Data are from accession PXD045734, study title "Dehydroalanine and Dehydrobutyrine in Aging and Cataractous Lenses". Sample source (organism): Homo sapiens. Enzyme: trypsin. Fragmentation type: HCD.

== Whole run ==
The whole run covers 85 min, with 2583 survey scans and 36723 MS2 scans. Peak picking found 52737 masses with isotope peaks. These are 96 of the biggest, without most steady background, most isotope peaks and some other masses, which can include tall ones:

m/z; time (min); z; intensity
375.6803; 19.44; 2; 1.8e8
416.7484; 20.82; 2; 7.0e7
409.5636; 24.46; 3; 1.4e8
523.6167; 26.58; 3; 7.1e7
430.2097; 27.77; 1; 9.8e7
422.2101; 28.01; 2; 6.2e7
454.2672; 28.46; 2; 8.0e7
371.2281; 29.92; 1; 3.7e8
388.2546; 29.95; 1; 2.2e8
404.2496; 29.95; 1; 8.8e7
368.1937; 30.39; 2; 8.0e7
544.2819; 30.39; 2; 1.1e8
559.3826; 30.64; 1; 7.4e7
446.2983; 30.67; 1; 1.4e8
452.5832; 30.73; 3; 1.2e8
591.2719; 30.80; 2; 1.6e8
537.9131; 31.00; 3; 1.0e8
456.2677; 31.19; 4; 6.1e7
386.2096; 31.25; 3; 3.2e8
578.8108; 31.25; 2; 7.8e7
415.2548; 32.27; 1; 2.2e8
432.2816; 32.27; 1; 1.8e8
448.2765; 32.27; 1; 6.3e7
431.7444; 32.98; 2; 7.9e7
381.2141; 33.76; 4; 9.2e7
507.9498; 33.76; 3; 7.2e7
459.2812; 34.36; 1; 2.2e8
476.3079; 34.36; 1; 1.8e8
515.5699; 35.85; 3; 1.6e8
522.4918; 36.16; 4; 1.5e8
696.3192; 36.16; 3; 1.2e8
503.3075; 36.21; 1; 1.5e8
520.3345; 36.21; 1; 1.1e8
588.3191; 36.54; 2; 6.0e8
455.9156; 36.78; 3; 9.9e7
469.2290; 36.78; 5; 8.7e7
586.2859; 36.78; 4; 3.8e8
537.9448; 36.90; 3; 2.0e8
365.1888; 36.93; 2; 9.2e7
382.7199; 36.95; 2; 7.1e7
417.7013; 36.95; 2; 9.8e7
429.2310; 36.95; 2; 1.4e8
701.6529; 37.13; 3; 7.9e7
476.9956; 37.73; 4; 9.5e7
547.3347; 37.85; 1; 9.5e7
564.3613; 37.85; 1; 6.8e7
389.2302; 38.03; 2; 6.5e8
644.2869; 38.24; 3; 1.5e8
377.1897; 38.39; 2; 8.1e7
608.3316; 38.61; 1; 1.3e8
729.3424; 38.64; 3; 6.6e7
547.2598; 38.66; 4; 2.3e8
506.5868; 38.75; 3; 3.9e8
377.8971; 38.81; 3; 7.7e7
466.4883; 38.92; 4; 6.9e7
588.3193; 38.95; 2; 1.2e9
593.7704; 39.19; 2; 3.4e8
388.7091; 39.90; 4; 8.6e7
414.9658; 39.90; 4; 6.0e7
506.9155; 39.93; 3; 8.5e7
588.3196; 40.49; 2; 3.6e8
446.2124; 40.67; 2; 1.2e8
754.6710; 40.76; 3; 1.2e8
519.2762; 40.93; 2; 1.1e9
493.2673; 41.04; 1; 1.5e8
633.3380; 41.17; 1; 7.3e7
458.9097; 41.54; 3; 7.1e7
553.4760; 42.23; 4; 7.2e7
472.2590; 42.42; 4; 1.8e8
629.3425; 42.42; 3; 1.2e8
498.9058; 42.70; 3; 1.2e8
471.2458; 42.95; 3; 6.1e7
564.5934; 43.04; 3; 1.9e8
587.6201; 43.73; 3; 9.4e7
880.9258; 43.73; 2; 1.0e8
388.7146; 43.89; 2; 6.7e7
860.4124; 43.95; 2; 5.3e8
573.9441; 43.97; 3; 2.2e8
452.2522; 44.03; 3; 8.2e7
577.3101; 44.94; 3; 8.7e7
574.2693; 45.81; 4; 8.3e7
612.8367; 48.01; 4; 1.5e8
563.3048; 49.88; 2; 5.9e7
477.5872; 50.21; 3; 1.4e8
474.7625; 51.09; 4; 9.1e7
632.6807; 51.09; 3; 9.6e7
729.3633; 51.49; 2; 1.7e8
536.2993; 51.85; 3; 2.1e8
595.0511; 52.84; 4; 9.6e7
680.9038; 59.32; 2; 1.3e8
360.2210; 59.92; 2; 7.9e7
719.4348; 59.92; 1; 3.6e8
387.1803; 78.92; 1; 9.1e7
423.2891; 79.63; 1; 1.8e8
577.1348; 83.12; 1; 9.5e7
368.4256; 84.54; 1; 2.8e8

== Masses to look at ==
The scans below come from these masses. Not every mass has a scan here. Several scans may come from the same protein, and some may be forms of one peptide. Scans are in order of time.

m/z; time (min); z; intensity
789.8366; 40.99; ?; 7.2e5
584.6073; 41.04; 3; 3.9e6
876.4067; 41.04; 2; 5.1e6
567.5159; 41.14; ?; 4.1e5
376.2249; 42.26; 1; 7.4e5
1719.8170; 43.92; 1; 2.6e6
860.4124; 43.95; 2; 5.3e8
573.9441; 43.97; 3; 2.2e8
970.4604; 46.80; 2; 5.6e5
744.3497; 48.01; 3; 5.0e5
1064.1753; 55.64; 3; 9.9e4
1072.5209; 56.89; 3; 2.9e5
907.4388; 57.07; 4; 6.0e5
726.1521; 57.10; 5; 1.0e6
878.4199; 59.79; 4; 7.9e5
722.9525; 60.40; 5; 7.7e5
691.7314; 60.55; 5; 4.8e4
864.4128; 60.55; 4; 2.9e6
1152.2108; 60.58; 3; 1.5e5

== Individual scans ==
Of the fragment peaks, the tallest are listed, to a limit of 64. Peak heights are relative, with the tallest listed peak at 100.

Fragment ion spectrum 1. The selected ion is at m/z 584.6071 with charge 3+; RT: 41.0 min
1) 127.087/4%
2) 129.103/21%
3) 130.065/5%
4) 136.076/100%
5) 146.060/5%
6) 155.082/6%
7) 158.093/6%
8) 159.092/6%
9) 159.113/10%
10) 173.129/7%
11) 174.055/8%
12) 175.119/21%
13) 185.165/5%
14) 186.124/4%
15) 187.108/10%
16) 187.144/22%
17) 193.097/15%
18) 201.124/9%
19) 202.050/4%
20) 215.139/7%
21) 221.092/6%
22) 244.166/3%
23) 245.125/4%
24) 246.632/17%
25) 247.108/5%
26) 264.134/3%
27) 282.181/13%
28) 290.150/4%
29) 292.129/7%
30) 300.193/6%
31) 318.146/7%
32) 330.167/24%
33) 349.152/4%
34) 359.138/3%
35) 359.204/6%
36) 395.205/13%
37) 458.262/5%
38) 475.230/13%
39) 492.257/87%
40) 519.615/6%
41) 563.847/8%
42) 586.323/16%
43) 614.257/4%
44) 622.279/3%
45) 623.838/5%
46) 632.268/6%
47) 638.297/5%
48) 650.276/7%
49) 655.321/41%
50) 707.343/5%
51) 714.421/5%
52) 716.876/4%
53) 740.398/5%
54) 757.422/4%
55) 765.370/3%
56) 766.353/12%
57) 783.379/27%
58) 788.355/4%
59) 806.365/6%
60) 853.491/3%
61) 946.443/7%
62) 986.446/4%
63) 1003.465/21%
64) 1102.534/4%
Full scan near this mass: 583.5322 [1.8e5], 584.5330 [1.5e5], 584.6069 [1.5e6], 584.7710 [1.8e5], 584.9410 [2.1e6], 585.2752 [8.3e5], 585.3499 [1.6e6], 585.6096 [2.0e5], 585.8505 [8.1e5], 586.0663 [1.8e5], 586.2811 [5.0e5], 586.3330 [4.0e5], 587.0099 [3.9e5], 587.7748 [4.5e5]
Interpreted peaks: y1 +R = 175.119; y3 +GY = 395.205; y4 +P = 492.257; y4^2 = 246.632; y5 +Y = 655.321; y6 +Q = 783.379; y7 +Y = 946.443; y8 +G = 1003.465; y9 +V = 1102.534; b2 +VS = 187.108; b6 = 650.276; b8 +VG = 806.365; y1-17 = 158.093; y4-17 = 475.230; y5-17 = 638.297; y6-17 = 766.353; y8-17 = 986.446; b6-18 = 632.268; b8-18 = 788.355; a2 = 159.113; int(PG-28) = 127.087; int(PG) = 155.082; int(GY-28) = 193.097; int(GY) = 221.092; int(YQ-28) = 264.134; int(W(diox)V-28) = 290.150; int(YQ) = 292.129; int(W(diox)V) = 318.146; int(GYQ) = 349.152; imm(Y) = 136.076; imm(W) = 159.092
Proposed peptides: {"VSSGTW(diox)VGYQYPGYR": 0.85, "another sequence or form": 0.15}
Source protein: Beta-crystallin B1 (CRYBB1, P53674)

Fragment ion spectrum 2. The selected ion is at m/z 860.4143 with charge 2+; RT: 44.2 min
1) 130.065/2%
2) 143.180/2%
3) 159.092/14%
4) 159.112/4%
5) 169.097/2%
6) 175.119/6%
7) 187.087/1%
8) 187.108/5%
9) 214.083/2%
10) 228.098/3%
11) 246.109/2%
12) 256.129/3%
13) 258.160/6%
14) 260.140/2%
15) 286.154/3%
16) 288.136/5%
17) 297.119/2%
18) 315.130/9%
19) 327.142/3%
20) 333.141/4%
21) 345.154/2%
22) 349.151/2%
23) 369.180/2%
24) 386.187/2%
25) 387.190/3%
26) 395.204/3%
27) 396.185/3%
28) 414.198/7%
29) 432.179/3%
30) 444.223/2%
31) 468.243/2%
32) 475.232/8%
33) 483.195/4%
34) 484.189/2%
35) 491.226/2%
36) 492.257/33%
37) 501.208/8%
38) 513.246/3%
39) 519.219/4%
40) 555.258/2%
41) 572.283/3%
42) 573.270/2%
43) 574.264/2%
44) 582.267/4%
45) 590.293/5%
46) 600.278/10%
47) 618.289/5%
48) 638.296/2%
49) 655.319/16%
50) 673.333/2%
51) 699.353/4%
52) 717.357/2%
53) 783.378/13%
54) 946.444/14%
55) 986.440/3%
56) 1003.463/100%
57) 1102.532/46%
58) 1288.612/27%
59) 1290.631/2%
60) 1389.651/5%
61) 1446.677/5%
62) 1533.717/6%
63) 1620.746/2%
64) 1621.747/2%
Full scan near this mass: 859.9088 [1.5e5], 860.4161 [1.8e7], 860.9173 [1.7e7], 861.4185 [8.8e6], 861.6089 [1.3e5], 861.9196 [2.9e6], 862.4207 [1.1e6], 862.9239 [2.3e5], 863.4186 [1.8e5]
Compared with scan 1, the neutral mass is about 31.99 Da lighter. Recurring here: that scan's y1, y3, y4, y5, y6, y7, y8 and y9. Shifted by that mass: scan 1's b6 to 618.289.
Interpreted peaks: y1 +R = 175.119; y3 +GY = 395.204; y4 +P = 492.257; y5 +Y = 655.319; y6 +Q = 783.378; y7 +Y = 946.444; y8 +G = 1003.463; y9 +V = 1102.532; y10 +W = 1288.612; y11 +T = 1389.651; y12 +G = 1446.677; y13 +S = 1533.717; y14 +S = 1620.746; b2 +VS = 187.108; b6 = 618.289; b7 +V = 717.357; y4-17 = 475.232; y5-17 = 638.296; y8-17 = 986.440; b2-18 = 169.097; b3-18 = 256.129; b5-18 = 414.198; b6-18 = 600.278; b7-18 = 699.353; a2 = 159.112; a6 = 590.293; int(SGT-18) = 228.098; int(SGT) = 246.109; int(WV-28) = 258.160; int(TW-28) = 260.140; int(WV) = 286.154; int(TW) = 288.136; int(SSGT) = 333.141; int(GTW) = 345.154; int(GYQ) = 349.151; int(GTWV) = 444.223; imm(W) = 159.092; y14 13C = 1621.747
Proposed peptides: {"VSSGTWVGYQYPGYR": 0.99}
Source protein: Beta-crystallin B1 (CRYBB1, P53674)

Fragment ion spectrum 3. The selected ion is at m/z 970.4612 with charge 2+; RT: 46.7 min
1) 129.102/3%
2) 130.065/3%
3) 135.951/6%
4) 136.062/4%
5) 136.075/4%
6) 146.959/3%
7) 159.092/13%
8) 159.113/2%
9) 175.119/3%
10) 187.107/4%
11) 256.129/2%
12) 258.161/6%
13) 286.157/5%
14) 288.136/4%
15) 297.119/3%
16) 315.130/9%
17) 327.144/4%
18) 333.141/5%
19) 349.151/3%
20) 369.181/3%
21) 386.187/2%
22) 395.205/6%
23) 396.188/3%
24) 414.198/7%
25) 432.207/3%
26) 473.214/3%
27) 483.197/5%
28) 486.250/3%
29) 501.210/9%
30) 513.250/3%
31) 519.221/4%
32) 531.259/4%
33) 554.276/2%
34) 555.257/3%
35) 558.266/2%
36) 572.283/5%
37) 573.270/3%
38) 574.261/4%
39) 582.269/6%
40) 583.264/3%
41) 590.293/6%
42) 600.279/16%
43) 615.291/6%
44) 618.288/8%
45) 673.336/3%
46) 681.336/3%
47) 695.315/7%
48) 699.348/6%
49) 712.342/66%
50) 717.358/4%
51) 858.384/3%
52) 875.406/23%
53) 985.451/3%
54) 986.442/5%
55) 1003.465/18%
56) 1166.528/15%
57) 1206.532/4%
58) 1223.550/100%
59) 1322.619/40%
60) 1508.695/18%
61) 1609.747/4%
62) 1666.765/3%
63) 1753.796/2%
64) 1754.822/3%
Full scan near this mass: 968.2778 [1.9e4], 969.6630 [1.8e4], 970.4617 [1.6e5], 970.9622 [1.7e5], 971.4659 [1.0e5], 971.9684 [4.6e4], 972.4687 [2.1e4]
Against scan 2, this peptide measures about 220.09 Da heavier. Recurring here: scan 2's b2, b6 and b7. Moved by the same mass: scan 2's y1 to 395.205 (y3 here), y3 to 615.291 (y5 here), y4 to 712.342 (y6 here), y5 to 875.406 (y7 here), y6 to 1003.465 (y8 here).
Interpreted peaks: y3 +RGY = 395.205; y4 +Y = 558.266; y5 +G = 615.291; y6 +P = 712.342; y7 +Y = 875.406; y8 +Q = 1003.465; y9 +Y = 1166.528; y10 +G = 1223.550; y11 +V = 1322.619; y12 +W = 1508.695; y13 +T = 1609.747; y14 +G = 1666.765; y15 +S = 1753.796; b2 +VS = 187.107; b5 +SGT = 432.207; b6 +W = 618.288; b7 +V = 717.358; y6-17 = 695.315; y7-17 = 858.384; y8-17 = 986.442; y10-17 = 1206.532; b3-18 = 256.129; b5-18 = 414.198; b6-18 = 600.279; b7-18 = 699.348; a2 = 159.113; a6 = 590.293; int(WV-28) = 258.161; int(WV) = 286.157; int(TW) = 288.136; int(SSGT) = 333.141; int(GYQ) = 349.151; imm(Y) = 136.075; imm(W) = 159.092
Proposed peptides: {"VSSGTWVGYQYPGYRGY": 0.99}
Source protein: Beta-crystallin B1 (CRYBB1, P53674)

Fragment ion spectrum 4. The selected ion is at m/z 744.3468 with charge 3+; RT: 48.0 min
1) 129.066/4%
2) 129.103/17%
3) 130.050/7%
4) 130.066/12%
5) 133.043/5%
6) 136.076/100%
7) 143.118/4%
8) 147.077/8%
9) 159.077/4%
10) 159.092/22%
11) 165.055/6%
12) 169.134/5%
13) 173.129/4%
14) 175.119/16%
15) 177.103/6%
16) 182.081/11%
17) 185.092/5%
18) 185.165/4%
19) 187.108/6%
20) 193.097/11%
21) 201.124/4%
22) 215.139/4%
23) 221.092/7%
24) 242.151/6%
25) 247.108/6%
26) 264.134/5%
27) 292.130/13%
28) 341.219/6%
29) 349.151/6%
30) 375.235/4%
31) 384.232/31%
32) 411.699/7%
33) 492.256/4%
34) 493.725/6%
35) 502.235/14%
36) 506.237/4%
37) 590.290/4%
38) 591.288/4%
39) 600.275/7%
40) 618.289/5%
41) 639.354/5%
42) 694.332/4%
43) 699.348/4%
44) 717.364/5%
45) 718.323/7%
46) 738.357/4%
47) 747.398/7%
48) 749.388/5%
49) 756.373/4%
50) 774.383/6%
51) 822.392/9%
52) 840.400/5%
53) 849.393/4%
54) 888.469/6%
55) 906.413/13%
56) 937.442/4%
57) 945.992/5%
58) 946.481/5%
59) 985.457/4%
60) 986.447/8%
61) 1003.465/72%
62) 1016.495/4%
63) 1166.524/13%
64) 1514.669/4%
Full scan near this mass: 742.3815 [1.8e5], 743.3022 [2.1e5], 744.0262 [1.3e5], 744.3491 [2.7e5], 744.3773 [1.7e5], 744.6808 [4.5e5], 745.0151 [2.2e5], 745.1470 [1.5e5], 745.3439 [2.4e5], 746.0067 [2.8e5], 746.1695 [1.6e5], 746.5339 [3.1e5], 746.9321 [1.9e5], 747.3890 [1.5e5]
Against scan 3, this peptide measures about 291.11 Da heavier. Recurring here: that scan's b2, b6 and b7. Shifted by that mass: scan 3's y4 to 849.393 (y6 here), y5 to 906.413 (y7 here), y6 to 1003.465 (y8 here), y7 to 1166.524 (y9 here), y10 to 1514.669 (y12 here).
Interpreted peaks: y1 +Y = 182.081; y6 = 849.393; y7 +G = 906.413; y8 +P = 1003.465; y8^2 = 502.235; y9 +Y = 1166.524; y12 +GYQ = 1514.669; b2 +VS = 187.108; b6 = 618.289; b7 +V = 717.364; b8 +G = 774.383; b9 +Y = 937.442; y2-18 = 292.130; y8-17 = 986.447; y8-17^2 = 493.725; b6-18 = 600.275; b7-18 = 699.348; b8-18 = 756.373; a6 = 590.290; int(GT) = 159.077; int(GY-28) = 193.097; int(GY) = 221.092; int(GYQ) = 349.151; int(WVGY) = 506.237; int(PGYRGY) = 694.332; imm(Y) = 136.076; imm(W) = 159.092
Proposed peptides: {"VSSGTWVGYQYPGYRGYQY": 0.99}
Source protein: Beta-crystallin B1 (CRYBB1, P53674)

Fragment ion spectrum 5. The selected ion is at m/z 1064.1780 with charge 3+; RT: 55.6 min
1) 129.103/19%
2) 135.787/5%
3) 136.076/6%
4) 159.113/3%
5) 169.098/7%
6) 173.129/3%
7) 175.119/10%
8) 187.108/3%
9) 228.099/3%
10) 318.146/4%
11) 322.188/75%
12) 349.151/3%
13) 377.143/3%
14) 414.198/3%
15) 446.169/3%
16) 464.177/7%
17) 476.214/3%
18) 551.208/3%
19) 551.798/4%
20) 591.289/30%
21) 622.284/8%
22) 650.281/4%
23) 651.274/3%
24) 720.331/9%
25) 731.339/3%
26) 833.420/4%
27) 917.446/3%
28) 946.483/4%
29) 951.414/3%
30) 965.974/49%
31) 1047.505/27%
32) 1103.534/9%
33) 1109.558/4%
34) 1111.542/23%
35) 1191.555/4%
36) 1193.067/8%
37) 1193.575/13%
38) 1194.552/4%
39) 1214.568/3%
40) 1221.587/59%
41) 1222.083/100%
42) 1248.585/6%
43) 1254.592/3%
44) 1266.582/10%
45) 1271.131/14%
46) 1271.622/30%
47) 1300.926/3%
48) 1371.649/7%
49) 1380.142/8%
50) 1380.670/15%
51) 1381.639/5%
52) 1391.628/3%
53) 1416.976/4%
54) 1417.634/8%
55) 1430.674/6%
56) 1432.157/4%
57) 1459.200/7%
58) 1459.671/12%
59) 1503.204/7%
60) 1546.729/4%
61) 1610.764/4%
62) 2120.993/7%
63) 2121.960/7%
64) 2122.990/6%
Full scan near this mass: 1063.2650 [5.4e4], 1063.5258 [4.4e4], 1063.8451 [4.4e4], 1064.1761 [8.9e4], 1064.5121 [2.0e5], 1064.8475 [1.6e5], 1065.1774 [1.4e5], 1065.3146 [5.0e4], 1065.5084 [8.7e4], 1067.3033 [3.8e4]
Relative to scan 1, the neutral mass is about 1438.71 Da heavier. The peaks in common include scan 1's b2, b6 and y1. Shifted by that mass, divided by the ion's charge: scan 1's y4^2 to 965.974 (y16^2 here).
Interpreted peaks: y1 +R = 175.119; y2 +F = 322.188; y5 +PGD = 591.289; y6 +E = 720.331; y7 +L = 833.420; y8 +L = 946.483; y9 +Y = 1109.558; y15^2 = 917.446; y16^2 +P = 965.974; y17^2 +Y = 1047.505; y18^2 +Q = 1111.542; y19^2 +Y = 1193.067; y20^2 +G = 1221.587; y21^2 +V = 1271.131; y22^2 +W(diox) = 1380.142; y23^2 +T = 1430.674; y24^2 +G = 1459.200; b2 +VS = 187.108; b6 = 650.281; y22-17^2 = 1371.649; b2-18 = 169.098; b5-18 = 414.198; b7-18 = 731.339; b9-18 = 951.414; a2 = 159.113; a6 = 622.284; int(W(diox)V) = 318.146; int(GYQ) = 349.151; int(GTW(diox)) = 377.143; int(SGTW(diox)) = 464.177; int(GTW(diox)V) = 476.214; imm(Y) = 136.076; y19^2 13C = 1193.575; y20^2 13C = 1222.083; y21^2 13C = 1271.622
Proposed peptides: {"VSSGTW(diox)VGYQYPGYRGYQYLLEPGDFR": 0.90}
Source protein: Beta-crystallin B1 (CRYBB1, P53674)

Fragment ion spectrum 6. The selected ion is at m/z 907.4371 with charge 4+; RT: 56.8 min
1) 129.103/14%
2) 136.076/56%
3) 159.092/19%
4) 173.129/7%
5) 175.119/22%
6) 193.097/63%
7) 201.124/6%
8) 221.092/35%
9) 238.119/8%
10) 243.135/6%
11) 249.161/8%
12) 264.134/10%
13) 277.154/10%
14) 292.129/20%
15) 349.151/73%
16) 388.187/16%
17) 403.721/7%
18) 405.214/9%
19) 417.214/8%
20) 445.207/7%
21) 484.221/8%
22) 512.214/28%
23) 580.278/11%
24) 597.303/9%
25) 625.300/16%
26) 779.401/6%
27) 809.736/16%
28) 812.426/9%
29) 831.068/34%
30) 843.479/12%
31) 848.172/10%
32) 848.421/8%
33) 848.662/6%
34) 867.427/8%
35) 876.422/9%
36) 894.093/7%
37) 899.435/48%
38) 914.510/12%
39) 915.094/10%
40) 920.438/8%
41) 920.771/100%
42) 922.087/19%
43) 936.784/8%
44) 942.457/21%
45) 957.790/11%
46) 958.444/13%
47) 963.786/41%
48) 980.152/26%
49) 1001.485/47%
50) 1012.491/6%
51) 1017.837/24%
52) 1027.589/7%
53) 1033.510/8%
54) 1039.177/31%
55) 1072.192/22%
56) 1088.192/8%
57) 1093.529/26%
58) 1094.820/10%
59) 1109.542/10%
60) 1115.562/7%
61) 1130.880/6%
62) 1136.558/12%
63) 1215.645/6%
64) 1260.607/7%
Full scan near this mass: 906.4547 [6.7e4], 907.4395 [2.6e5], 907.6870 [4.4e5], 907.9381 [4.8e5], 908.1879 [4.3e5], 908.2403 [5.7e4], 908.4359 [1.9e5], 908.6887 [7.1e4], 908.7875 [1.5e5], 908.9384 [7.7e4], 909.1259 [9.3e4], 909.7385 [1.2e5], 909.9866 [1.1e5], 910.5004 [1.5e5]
Interpreted peaks: y1 +R = 175.119; y6^2 = 403.721; y22^3 = 920.438; b2 +GY = 221.092; b3 +Q = 349.151; b4 +Y = 512.214; b5 +L = 625.300; b7 +LE = 867.427; a2 = 193.097; a4 = 484.221; a5 = 597.303; int(QYL) = 405.214; imm(Y) = 136.076; imm(W) = 159.092; y22^3 13C = 920.771
Proposed peptides: {"GYQYLLEPGDFRHWNEWGAFQPQM(ox)QSLRR with an M+1 precursor": 0.45, "GYQYLLEPGDFRHWNEWGAFQPQ(deam)M(ox)QSLRR": 0.10, "GYQYLLEPGDFRHWN(deam)EWGAFQPQM(ox)QSLRR": 0.10, "GYQYLLEP(ox)GDFRHWNEWGAFQPQ(deam)MQSLRR": 0.10, "another sequence or form": 0.25}
Source protein: Beta-crystallin B1 (CRYBB1, P53674), if the peptide is right

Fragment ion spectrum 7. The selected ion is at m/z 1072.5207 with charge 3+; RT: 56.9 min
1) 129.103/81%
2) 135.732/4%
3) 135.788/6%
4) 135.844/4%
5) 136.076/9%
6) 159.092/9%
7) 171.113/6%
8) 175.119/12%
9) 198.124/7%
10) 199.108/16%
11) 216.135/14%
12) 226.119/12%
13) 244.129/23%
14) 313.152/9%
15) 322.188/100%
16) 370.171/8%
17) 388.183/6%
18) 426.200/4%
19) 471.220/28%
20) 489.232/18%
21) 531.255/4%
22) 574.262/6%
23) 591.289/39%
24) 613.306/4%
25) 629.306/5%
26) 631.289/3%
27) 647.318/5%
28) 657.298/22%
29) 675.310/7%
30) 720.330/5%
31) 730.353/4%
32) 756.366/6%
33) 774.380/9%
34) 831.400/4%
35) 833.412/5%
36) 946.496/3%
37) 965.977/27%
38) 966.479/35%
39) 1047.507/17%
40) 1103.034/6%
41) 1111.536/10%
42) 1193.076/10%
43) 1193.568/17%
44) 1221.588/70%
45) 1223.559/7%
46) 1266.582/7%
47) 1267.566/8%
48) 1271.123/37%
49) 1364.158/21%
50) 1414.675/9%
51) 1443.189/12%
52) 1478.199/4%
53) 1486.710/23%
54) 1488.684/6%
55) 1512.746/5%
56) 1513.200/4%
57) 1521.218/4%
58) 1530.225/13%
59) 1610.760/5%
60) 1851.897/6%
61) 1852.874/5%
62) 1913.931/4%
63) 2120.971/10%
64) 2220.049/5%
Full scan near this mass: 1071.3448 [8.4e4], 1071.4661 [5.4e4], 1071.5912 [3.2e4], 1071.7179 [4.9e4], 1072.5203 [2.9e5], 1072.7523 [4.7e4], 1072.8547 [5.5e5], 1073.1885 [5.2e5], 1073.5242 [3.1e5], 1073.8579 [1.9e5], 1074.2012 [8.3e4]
Relative to scan 5, the neutral mass is about 25.03 Da heavier. The peaks in common include that scan's y7, y8, y16^2, y17^2, y18^2, y19^2, y20^2 and y21^2. Shifted by that mass, divided by the ion's charge: that scan's b6 to 675.310, y23^2 to 1443.189 (y24^2 here).
Interpreted peaks: y1 +R = 175.119; y2 +F = 322.188; y5 +PGD = 591.289; y6 +E = 720.330; y7 +L = 833.412; y8 +L = 946.496; y16^2 = 965.977; y17^2 +Y = 1047.507; y18^2 +Q = 1111.536; y19^2 +Y = 1193.076; y20^2 +G = 1221.588; y21^2 +V = 1271.123; y22^2 +W = 1364.158; y23^2 +T = 1414.675; y24^2 +G = 1443.189; y25^2 +S = 1486.710; y26^2 +S = 1530.225; b2 +(cam)-VS = 244.129; b4 +SG = 388.183; b5 +T = 489.232; b6 +W = 675.310; b7 +V = 774.380; b8 +G = 831.400; b26^2 = 1521.218; y5-17 = 574.262; y16-17 = 1913.931; y18-17^2 = 1103.034; y25-17^2 = 1478.199; b2-18 = 226.119; b3-18 = 313.152; b4-18 = 370.171; b5-18 = 471.220; b6-18 = 657.298; b7-18 = 756.366; b11-18 = 1267.566; a1 = 129.103; a2 = 216.135; a6 = 647.318; imm(Y) = 136.076; imm(W) = 159.092; y16^2 13C = 966.479; y19^2 13C = 1193.568
Proposed peptides: {"(cam)-VSSGTWVGYQYPGYRGYQYLLEPGDFR": 0.90}
Source protein: Beta-crystallin B1 (CRYBB1, P53674)

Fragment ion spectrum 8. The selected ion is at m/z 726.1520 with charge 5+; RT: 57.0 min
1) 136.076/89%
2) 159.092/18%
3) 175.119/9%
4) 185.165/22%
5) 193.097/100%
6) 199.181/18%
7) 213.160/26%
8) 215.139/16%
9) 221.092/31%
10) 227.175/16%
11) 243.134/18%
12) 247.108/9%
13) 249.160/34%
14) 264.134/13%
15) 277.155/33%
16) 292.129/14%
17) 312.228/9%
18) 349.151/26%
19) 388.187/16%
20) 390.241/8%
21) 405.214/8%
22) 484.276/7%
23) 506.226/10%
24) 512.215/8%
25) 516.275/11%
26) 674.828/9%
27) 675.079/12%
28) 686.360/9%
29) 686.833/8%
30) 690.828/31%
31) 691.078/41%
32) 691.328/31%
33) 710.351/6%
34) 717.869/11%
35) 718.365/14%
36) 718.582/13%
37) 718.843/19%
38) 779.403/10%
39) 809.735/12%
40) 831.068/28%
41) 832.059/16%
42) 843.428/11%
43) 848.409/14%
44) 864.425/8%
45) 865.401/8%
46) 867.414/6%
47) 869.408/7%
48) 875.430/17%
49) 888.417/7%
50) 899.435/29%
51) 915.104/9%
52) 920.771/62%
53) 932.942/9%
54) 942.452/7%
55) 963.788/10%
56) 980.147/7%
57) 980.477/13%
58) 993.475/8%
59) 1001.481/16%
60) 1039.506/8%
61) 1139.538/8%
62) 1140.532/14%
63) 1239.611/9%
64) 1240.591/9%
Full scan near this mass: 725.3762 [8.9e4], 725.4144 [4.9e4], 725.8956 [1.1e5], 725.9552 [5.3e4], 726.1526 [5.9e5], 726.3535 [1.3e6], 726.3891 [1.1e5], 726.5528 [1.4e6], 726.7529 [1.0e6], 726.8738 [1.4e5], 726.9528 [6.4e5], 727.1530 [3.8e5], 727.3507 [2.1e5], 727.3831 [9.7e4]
Interpreted peaks: y1 +R = 175.119; y8^2 = 516.275; y12^2 = 717.869; y14^2 +EW = 875.430; y15^2 +N(deam) = 932.942; y19^3 = 831.068; y20^3 +D = 869.408; y21^3 +G = 888.417; y22^3 +P = 920.771; y23^3 +E = 963.788; y24^3 +L = 1001.481; b2 +GY = 221.092; b3 +Q = 349.151; b4 +Y = 512.215; y8-64^2 = 484.276; y14-64^2 = 843.428; a2 = 193.097; int(LL-28) = 199.181; int(LE-28) = 215.139; int(LL) = 227.175; int(LE) = 243.134; int(YL-28) = 249.160; int(YQ-28) = 264.134; int(YL) = 277.155; int(YQ) = 292.129; int(YLL) = 390.241; int(QYL) = 405.214; imm(Y) = 136.076; imm(W) = 159.092; y12^2 13C = 718.365
Proposed peptides: {"GYQYLLEPGDFRHWN(deam)EWGAFQPQM(ox)QSLRR": 0.75, "GYQYLLEPGDFRHWNEWGAFQPQM(ox)QSLRR with an M+1 precursor": 0.20}
Source protein: Beta-crystallin B1 (CRYBB1, P53674)

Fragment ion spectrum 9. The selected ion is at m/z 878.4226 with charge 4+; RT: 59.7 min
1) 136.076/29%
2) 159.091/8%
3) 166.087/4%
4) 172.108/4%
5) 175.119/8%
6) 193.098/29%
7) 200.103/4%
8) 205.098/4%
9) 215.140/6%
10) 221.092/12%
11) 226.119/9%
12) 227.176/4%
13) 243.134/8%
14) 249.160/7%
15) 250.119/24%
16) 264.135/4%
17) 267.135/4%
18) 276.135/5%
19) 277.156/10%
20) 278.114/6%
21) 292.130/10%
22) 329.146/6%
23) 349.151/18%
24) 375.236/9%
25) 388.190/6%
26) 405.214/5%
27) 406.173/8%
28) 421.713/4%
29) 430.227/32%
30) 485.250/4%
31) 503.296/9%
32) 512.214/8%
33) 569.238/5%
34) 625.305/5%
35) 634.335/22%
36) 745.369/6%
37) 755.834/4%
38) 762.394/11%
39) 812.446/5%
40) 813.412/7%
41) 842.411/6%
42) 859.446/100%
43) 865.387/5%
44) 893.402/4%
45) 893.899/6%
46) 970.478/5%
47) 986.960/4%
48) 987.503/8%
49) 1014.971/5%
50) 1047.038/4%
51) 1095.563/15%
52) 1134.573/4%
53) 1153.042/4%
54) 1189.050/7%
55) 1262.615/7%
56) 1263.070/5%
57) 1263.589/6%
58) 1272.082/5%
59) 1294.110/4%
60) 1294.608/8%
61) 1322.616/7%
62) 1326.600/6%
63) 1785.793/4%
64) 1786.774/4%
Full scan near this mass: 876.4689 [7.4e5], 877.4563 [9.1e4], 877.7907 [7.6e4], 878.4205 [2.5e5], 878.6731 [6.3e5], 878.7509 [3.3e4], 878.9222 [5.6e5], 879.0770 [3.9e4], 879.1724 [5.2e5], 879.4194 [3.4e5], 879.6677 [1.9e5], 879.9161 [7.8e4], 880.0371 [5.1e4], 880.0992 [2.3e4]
Interpreted peaks: y1 +R = 175.119; y3 +SL = 375.236; y4 +Q = 503.296; y5 +M = 634.335; y6 +Q = 762.394; y7 +P = 859.446; y7^2 = 430.227; y8 +Q = 987.503; y9 +F = 1134.573; y21^2 = 1322.616; b2 +GY = 221.092; b3 +Q = 349.151; b4 +Y = 512.214; b5 +L = 625.305; b19^2 = 1189.050; b21^2 +FQ = 1326.600; y6-17 = 745.369; y7-17 = 842.411; y7-17^2 = 421.713; y8-17 = 970.478; y8-18^2 = 485.250; a2 = 193.098; int(LE-28) = 215.140; int(QP) = 226.119; int(LL) = 227.176; int(LE) = 243.134; int(YL-28) = 249.160; int(YQ-28) = 264.135; int(FQ) = 276.135; int(YL) = 277.156; int(YQ) = 292.130; int(QYL) = 405.214; imm(Y) = 136.076; imm(W) = 159.091
Proposed peptides: {"GYQYLLEPGDFRH(cam)WNEWGAFQPQMQSLR": 0.35, "GYQYLLEPGD(cam)FRHWNEWGAFQPQMQSLR": 0.15, "GYQYLLE(cam)PGDFRHWNEWGAFQPQMQSLR": 0.10, "GYQYLLEPGDFRHWNE(cam)WGAFQPQMQSLR": 0.10, "another sequence or form": 0.30}
The doubt is over which residue is modified.
Source protein: Beta-crystallin B1 (CRYBB1, P53674), if the peptide is right

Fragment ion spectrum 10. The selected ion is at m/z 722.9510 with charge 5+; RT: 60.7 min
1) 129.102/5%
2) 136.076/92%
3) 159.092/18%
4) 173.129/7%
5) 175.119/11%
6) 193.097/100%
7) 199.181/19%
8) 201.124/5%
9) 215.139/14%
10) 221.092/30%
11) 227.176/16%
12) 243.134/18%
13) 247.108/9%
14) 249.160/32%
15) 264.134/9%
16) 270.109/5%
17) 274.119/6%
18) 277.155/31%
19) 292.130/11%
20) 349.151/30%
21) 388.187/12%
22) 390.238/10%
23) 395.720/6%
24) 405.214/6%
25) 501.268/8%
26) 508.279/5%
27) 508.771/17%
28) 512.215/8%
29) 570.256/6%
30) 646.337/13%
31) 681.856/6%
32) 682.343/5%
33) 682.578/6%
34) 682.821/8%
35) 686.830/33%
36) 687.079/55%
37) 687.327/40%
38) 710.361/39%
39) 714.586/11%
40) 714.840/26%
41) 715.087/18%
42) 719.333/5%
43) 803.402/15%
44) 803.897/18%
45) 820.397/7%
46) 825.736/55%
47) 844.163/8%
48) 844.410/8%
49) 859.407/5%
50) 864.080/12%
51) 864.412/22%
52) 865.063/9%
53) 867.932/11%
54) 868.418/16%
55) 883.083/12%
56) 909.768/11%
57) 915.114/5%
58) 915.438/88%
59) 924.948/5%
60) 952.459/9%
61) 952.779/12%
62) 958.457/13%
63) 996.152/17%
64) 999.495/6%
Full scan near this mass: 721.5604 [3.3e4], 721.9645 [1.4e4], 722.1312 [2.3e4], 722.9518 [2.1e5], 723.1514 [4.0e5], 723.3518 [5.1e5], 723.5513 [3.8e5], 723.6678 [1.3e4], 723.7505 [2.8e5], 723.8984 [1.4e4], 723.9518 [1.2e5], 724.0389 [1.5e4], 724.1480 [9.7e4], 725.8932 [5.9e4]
Interpreted peaks: y1 +R = 175.119; y6^2 = 395.720; y8^2 +PQ(deam) = 508.771; y10^2 +FQ = 646.337; y11^2 +A = 681.856; y12^2 +G = 710.361; y13^2 +W = 803.402; y14^2 +E = 867.932; y15^2 +N = 924.948; y19^3 = 825.736; y20^3 +D = 864.080; y21^3 +G = 883.083; y22^3 +P = 915.438; y23^3 +E = 958.457; y24^3 +L = 996.152; b2 +GY = 221.092; b3 +Q = 349.151; b4 +Y = 512.215; y8-17 = 999.495; y14-17^2 = 859.407; a2 = 193.097; int(SL-28) = 173.129; int(LL-28) = 199.181; int(SL) = 201.124; int(LE-28) = 215.139; int(LL) = 227.176; int(LE) = 243.134; int(YL-28) = 249.160; int(YQ-28) = 264.134; int(PGD) = 270.109; int(YL) = 277.155; int(YQ) = 292.130; int(YLL) = 390.238; int(QYL) = 405.214; imm(Y) = 136.076; imm(W) = 159.092; y13^2 13C = 803.897; y20^3 13C = 864.412
Proposed peptides: {"GYQYLLEPGDFRHWNEWGAFQPQ(deam)MQSLRR": 0.65, "GYQYLLEPGDFRHWNEWGAFQPQMQ(deam)SLRR": 0.25, "GYQYLLEPGDFRHWNEWGAFQ(deam)PQMQSLRR": 0.10}
The doubt is over which residue is modified.
Source protein: Beta-crystallin B1 (CRYBB1, P53674)

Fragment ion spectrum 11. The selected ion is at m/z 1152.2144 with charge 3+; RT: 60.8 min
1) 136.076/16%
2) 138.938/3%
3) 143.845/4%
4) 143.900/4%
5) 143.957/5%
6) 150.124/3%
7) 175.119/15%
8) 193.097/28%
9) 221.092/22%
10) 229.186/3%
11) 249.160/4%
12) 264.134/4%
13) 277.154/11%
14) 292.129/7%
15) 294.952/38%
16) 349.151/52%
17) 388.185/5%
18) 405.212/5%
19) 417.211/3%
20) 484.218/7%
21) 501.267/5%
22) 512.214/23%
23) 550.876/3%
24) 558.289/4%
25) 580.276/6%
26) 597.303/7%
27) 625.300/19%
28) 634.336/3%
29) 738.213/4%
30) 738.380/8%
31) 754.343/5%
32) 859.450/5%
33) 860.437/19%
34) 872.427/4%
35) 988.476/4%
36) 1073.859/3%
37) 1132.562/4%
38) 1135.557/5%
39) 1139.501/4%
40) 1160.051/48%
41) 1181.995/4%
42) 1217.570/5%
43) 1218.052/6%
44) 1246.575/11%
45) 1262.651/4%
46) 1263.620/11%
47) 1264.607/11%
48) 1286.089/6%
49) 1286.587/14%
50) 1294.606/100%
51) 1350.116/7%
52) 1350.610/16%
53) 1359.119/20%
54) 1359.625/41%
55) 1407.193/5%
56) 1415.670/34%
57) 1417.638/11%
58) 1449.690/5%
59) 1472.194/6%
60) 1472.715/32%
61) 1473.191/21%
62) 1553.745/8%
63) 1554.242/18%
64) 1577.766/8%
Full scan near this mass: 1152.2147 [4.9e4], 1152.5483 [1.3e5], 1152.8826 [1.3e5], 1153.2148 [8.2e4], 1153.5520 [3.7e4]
Interpreted peaks: y1 +R = 175.119; y5 = 634.336; y7 +PQ(deam) = 860.437; y8 +Q = 988.476; y9 +F = 1135.557; y11 +GA = 1263.620; y12 +W = 1449.690; y18^2 = 1160.051; y19^2 +D = 1217.570; y21^2 +PG = 1294.606; y22^2 +E = 1359.119; y23^2 +L = 1415.670; y24^2 +L = 1472.194; y25^2 +Y = 1553.745; b2 +GY = 221.092; b3 +Q = 349.151; b4 +Y = 512.214; b5 +L = 625.300; b6 +L = 738.380; y11-17 = 1246.575; y21-17^2 = 1286.089; y22-18^2 = 1350.116; y22-17^2 = 1350.610; a2 = 193.097; a4 = 484.218; a5 = 597.303; int(YL-28) = 249.160; int(YQ-28) = 264.134; int(YL) = 277.154; int(YQ) = 292.129; int(QYL) = 405.212; imm(Y) = 136.076; y21-17^2 13C = 1286.587; y22^2 13C = 1359.625; y25^2 13C = 1554.242
Proposed peptides: {"GYQYLLEPGDFRHWNEWGAFQPQ(deam)MQSLR": 0.65, "GYQYLLEPGDFRHWNEWGAFQ(deam)PQMQSLR": 0.25}
The doubt is over which residue is modified.
Source protein: Beta-crystallin B1 (CRYBB1, P53674)

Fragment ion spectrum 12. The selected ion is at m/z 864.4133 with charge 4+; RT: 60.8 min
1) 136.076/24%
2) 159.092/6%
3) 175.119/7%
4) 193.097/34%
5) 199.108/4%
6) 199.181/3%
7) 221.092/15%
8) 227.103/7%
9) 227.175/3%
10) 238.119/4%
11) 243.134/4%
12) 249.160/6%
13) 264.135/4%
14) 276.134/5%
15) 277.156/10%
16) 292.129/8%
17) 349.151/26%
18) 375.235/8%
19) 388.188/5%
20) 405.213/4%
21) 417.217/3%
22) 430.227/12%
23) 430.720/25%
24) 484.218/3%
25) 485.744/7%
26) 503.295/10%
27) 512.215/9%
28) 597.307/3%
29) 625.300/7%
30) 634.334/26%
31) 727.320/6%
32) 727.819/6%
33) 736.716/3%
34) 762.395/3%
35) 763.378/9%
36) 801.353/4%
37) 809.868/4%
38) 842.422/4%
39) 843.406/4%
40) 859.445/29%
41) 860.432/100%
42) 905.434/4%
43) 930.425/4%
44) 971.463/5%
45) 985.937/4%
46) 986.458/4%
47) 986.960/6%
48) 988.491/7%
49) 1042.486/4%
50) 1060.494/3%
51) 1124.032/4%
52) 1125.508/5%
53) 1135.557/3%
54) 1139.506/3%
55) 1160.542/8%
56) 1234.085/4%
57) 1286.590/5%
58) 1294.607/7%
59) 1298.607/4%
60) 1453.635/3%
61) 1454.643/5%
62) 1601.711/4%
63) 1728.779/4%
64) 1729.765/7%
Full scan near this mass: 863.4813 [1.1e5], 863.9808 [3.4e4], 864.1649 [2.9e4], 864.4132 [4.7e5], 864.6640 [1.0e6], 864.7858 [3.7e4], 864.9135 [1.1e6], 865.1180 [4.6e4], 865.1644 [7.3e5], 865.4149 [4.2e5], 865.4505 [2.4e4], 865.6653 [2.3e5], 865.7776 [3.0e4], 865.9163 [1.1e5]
Interpreted peaks: y1 +R = 175.119; y3 +SL = 375.235; y4 +Q = 503.295; y5 +M = 634.334; y6 +Q(deam) = 763.378; y7 +P = 860.432; y7^2 = 430.720; y8 +Q = 988.491; y9 +F = 1135.557; y21^2 = 1294.607; b2 +GY = 221.092; b3 +Q = 349.151; b4 +Y = 512.215; b5 +L = 625.300; b19^2 = 1160.542; y7-18 = 842.422; y7-17 = 843.406; y8-17 = 971.463; y8-18^2 = 485.744; b15-17^2 = 930.425; a2 = 193.097; a4 = 484.218; a5 = 597.307; int(EP-28) = 199.108; int(LL-28) = 199.181; int(EP) = 227.103; int(LL) = 227.175; int(LE) = 243.134; int(YL-28) = 249.160; int(YQ-28) = 264.135; int(FQ) = 276.134; int(YL) = 277.156; int(YQ) = 292.129; int(QYL) = 405.213; imm(Y) = 136.076; imm(W) = 159.092
Proposed peptides: {"GYQYLLEPGDFRHWNEWGAFQPQ(deam)MQSLR": 0.85, "another sequence or form": 0.15}
Source protein: Beta-crystallin B1 (CRYBB1, P53674)

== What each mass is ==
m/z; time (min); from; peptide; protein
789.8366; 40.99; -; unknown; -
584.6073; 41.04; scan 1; VSSGTW(diox)VGYQYPGYR; CRYBB1
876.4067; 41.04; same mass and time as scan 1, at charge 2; VSSGTW(diox)VGYQYPGYR; CRYBB1
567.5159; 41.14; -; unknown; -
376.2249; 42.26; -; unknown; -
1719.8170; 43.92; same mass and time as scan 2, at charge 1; VSSGTWVGYQYPGYR; CRYBB1
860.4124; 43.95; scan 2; VSSGTWVGYQYPGYR; CRYBB1
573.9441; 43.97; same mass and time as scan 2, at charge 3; VSSGTWVGYQYPGYR; CRYBB1
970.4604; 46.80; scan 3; VSSGTWVGYQYPGYRGY; CRYBB1
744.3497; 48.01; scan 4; VSSGTWVGYQYPGYRGYQY; CRYBB1
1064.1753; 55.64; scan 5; VSSGTW(diox)VGYQYPGYRGYQYLLEPGDFR; CRYBB1
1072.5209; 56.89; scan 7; (cam)-VSSGTWVGYQYPGYRGYQYLLEPGDFR; CRYBB1
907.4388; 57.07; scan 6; GYQYLLEPGDFRHWNEWGAFQPQM(ox)QSLRR with an M+1 precursor (only a guess); CRYBB1, if the peptide is right
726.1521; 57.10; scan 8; GYQYLLEPGDFRHWN(deam)EWGAFQPQM(ox)QSLRR (modification uncertain); CRYBB1
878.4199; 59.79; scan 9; GYQYLLEPGDFRH(cam)WNEWGAFQPQMQSLR (only a guess); CRYBB1, if the peptide is right
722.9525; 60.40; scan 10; GYQYLLEPGDFRHWNEWGAFQPQ(deam)MQSLRR (site uncertain); CRYBB1
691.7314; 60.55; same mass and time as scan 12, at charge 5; GYQYLLEPGDFRHWNEWGAFQPQ(deam)MQSLR; CRYBB1
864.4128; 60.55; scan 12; GYQYLLEPGDFRHWNEWGAFQPQ(deam)MQSLR; CRYBB1
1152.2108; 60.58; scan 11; GYQYLLEPGDFRHWNEWGAFQPQ(deam)MQSLR (site uncertain); CRYBB1

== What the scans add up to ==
- Scans 1, 2, 3, 4, 5, 7, 8, 10, 11 and 12: 6 peptides of Beta-crystallin B1 (CRYBB1, P53674). These scans cover residues 188-231 of its 252 residues. Scans 6 and 9 may belong here too.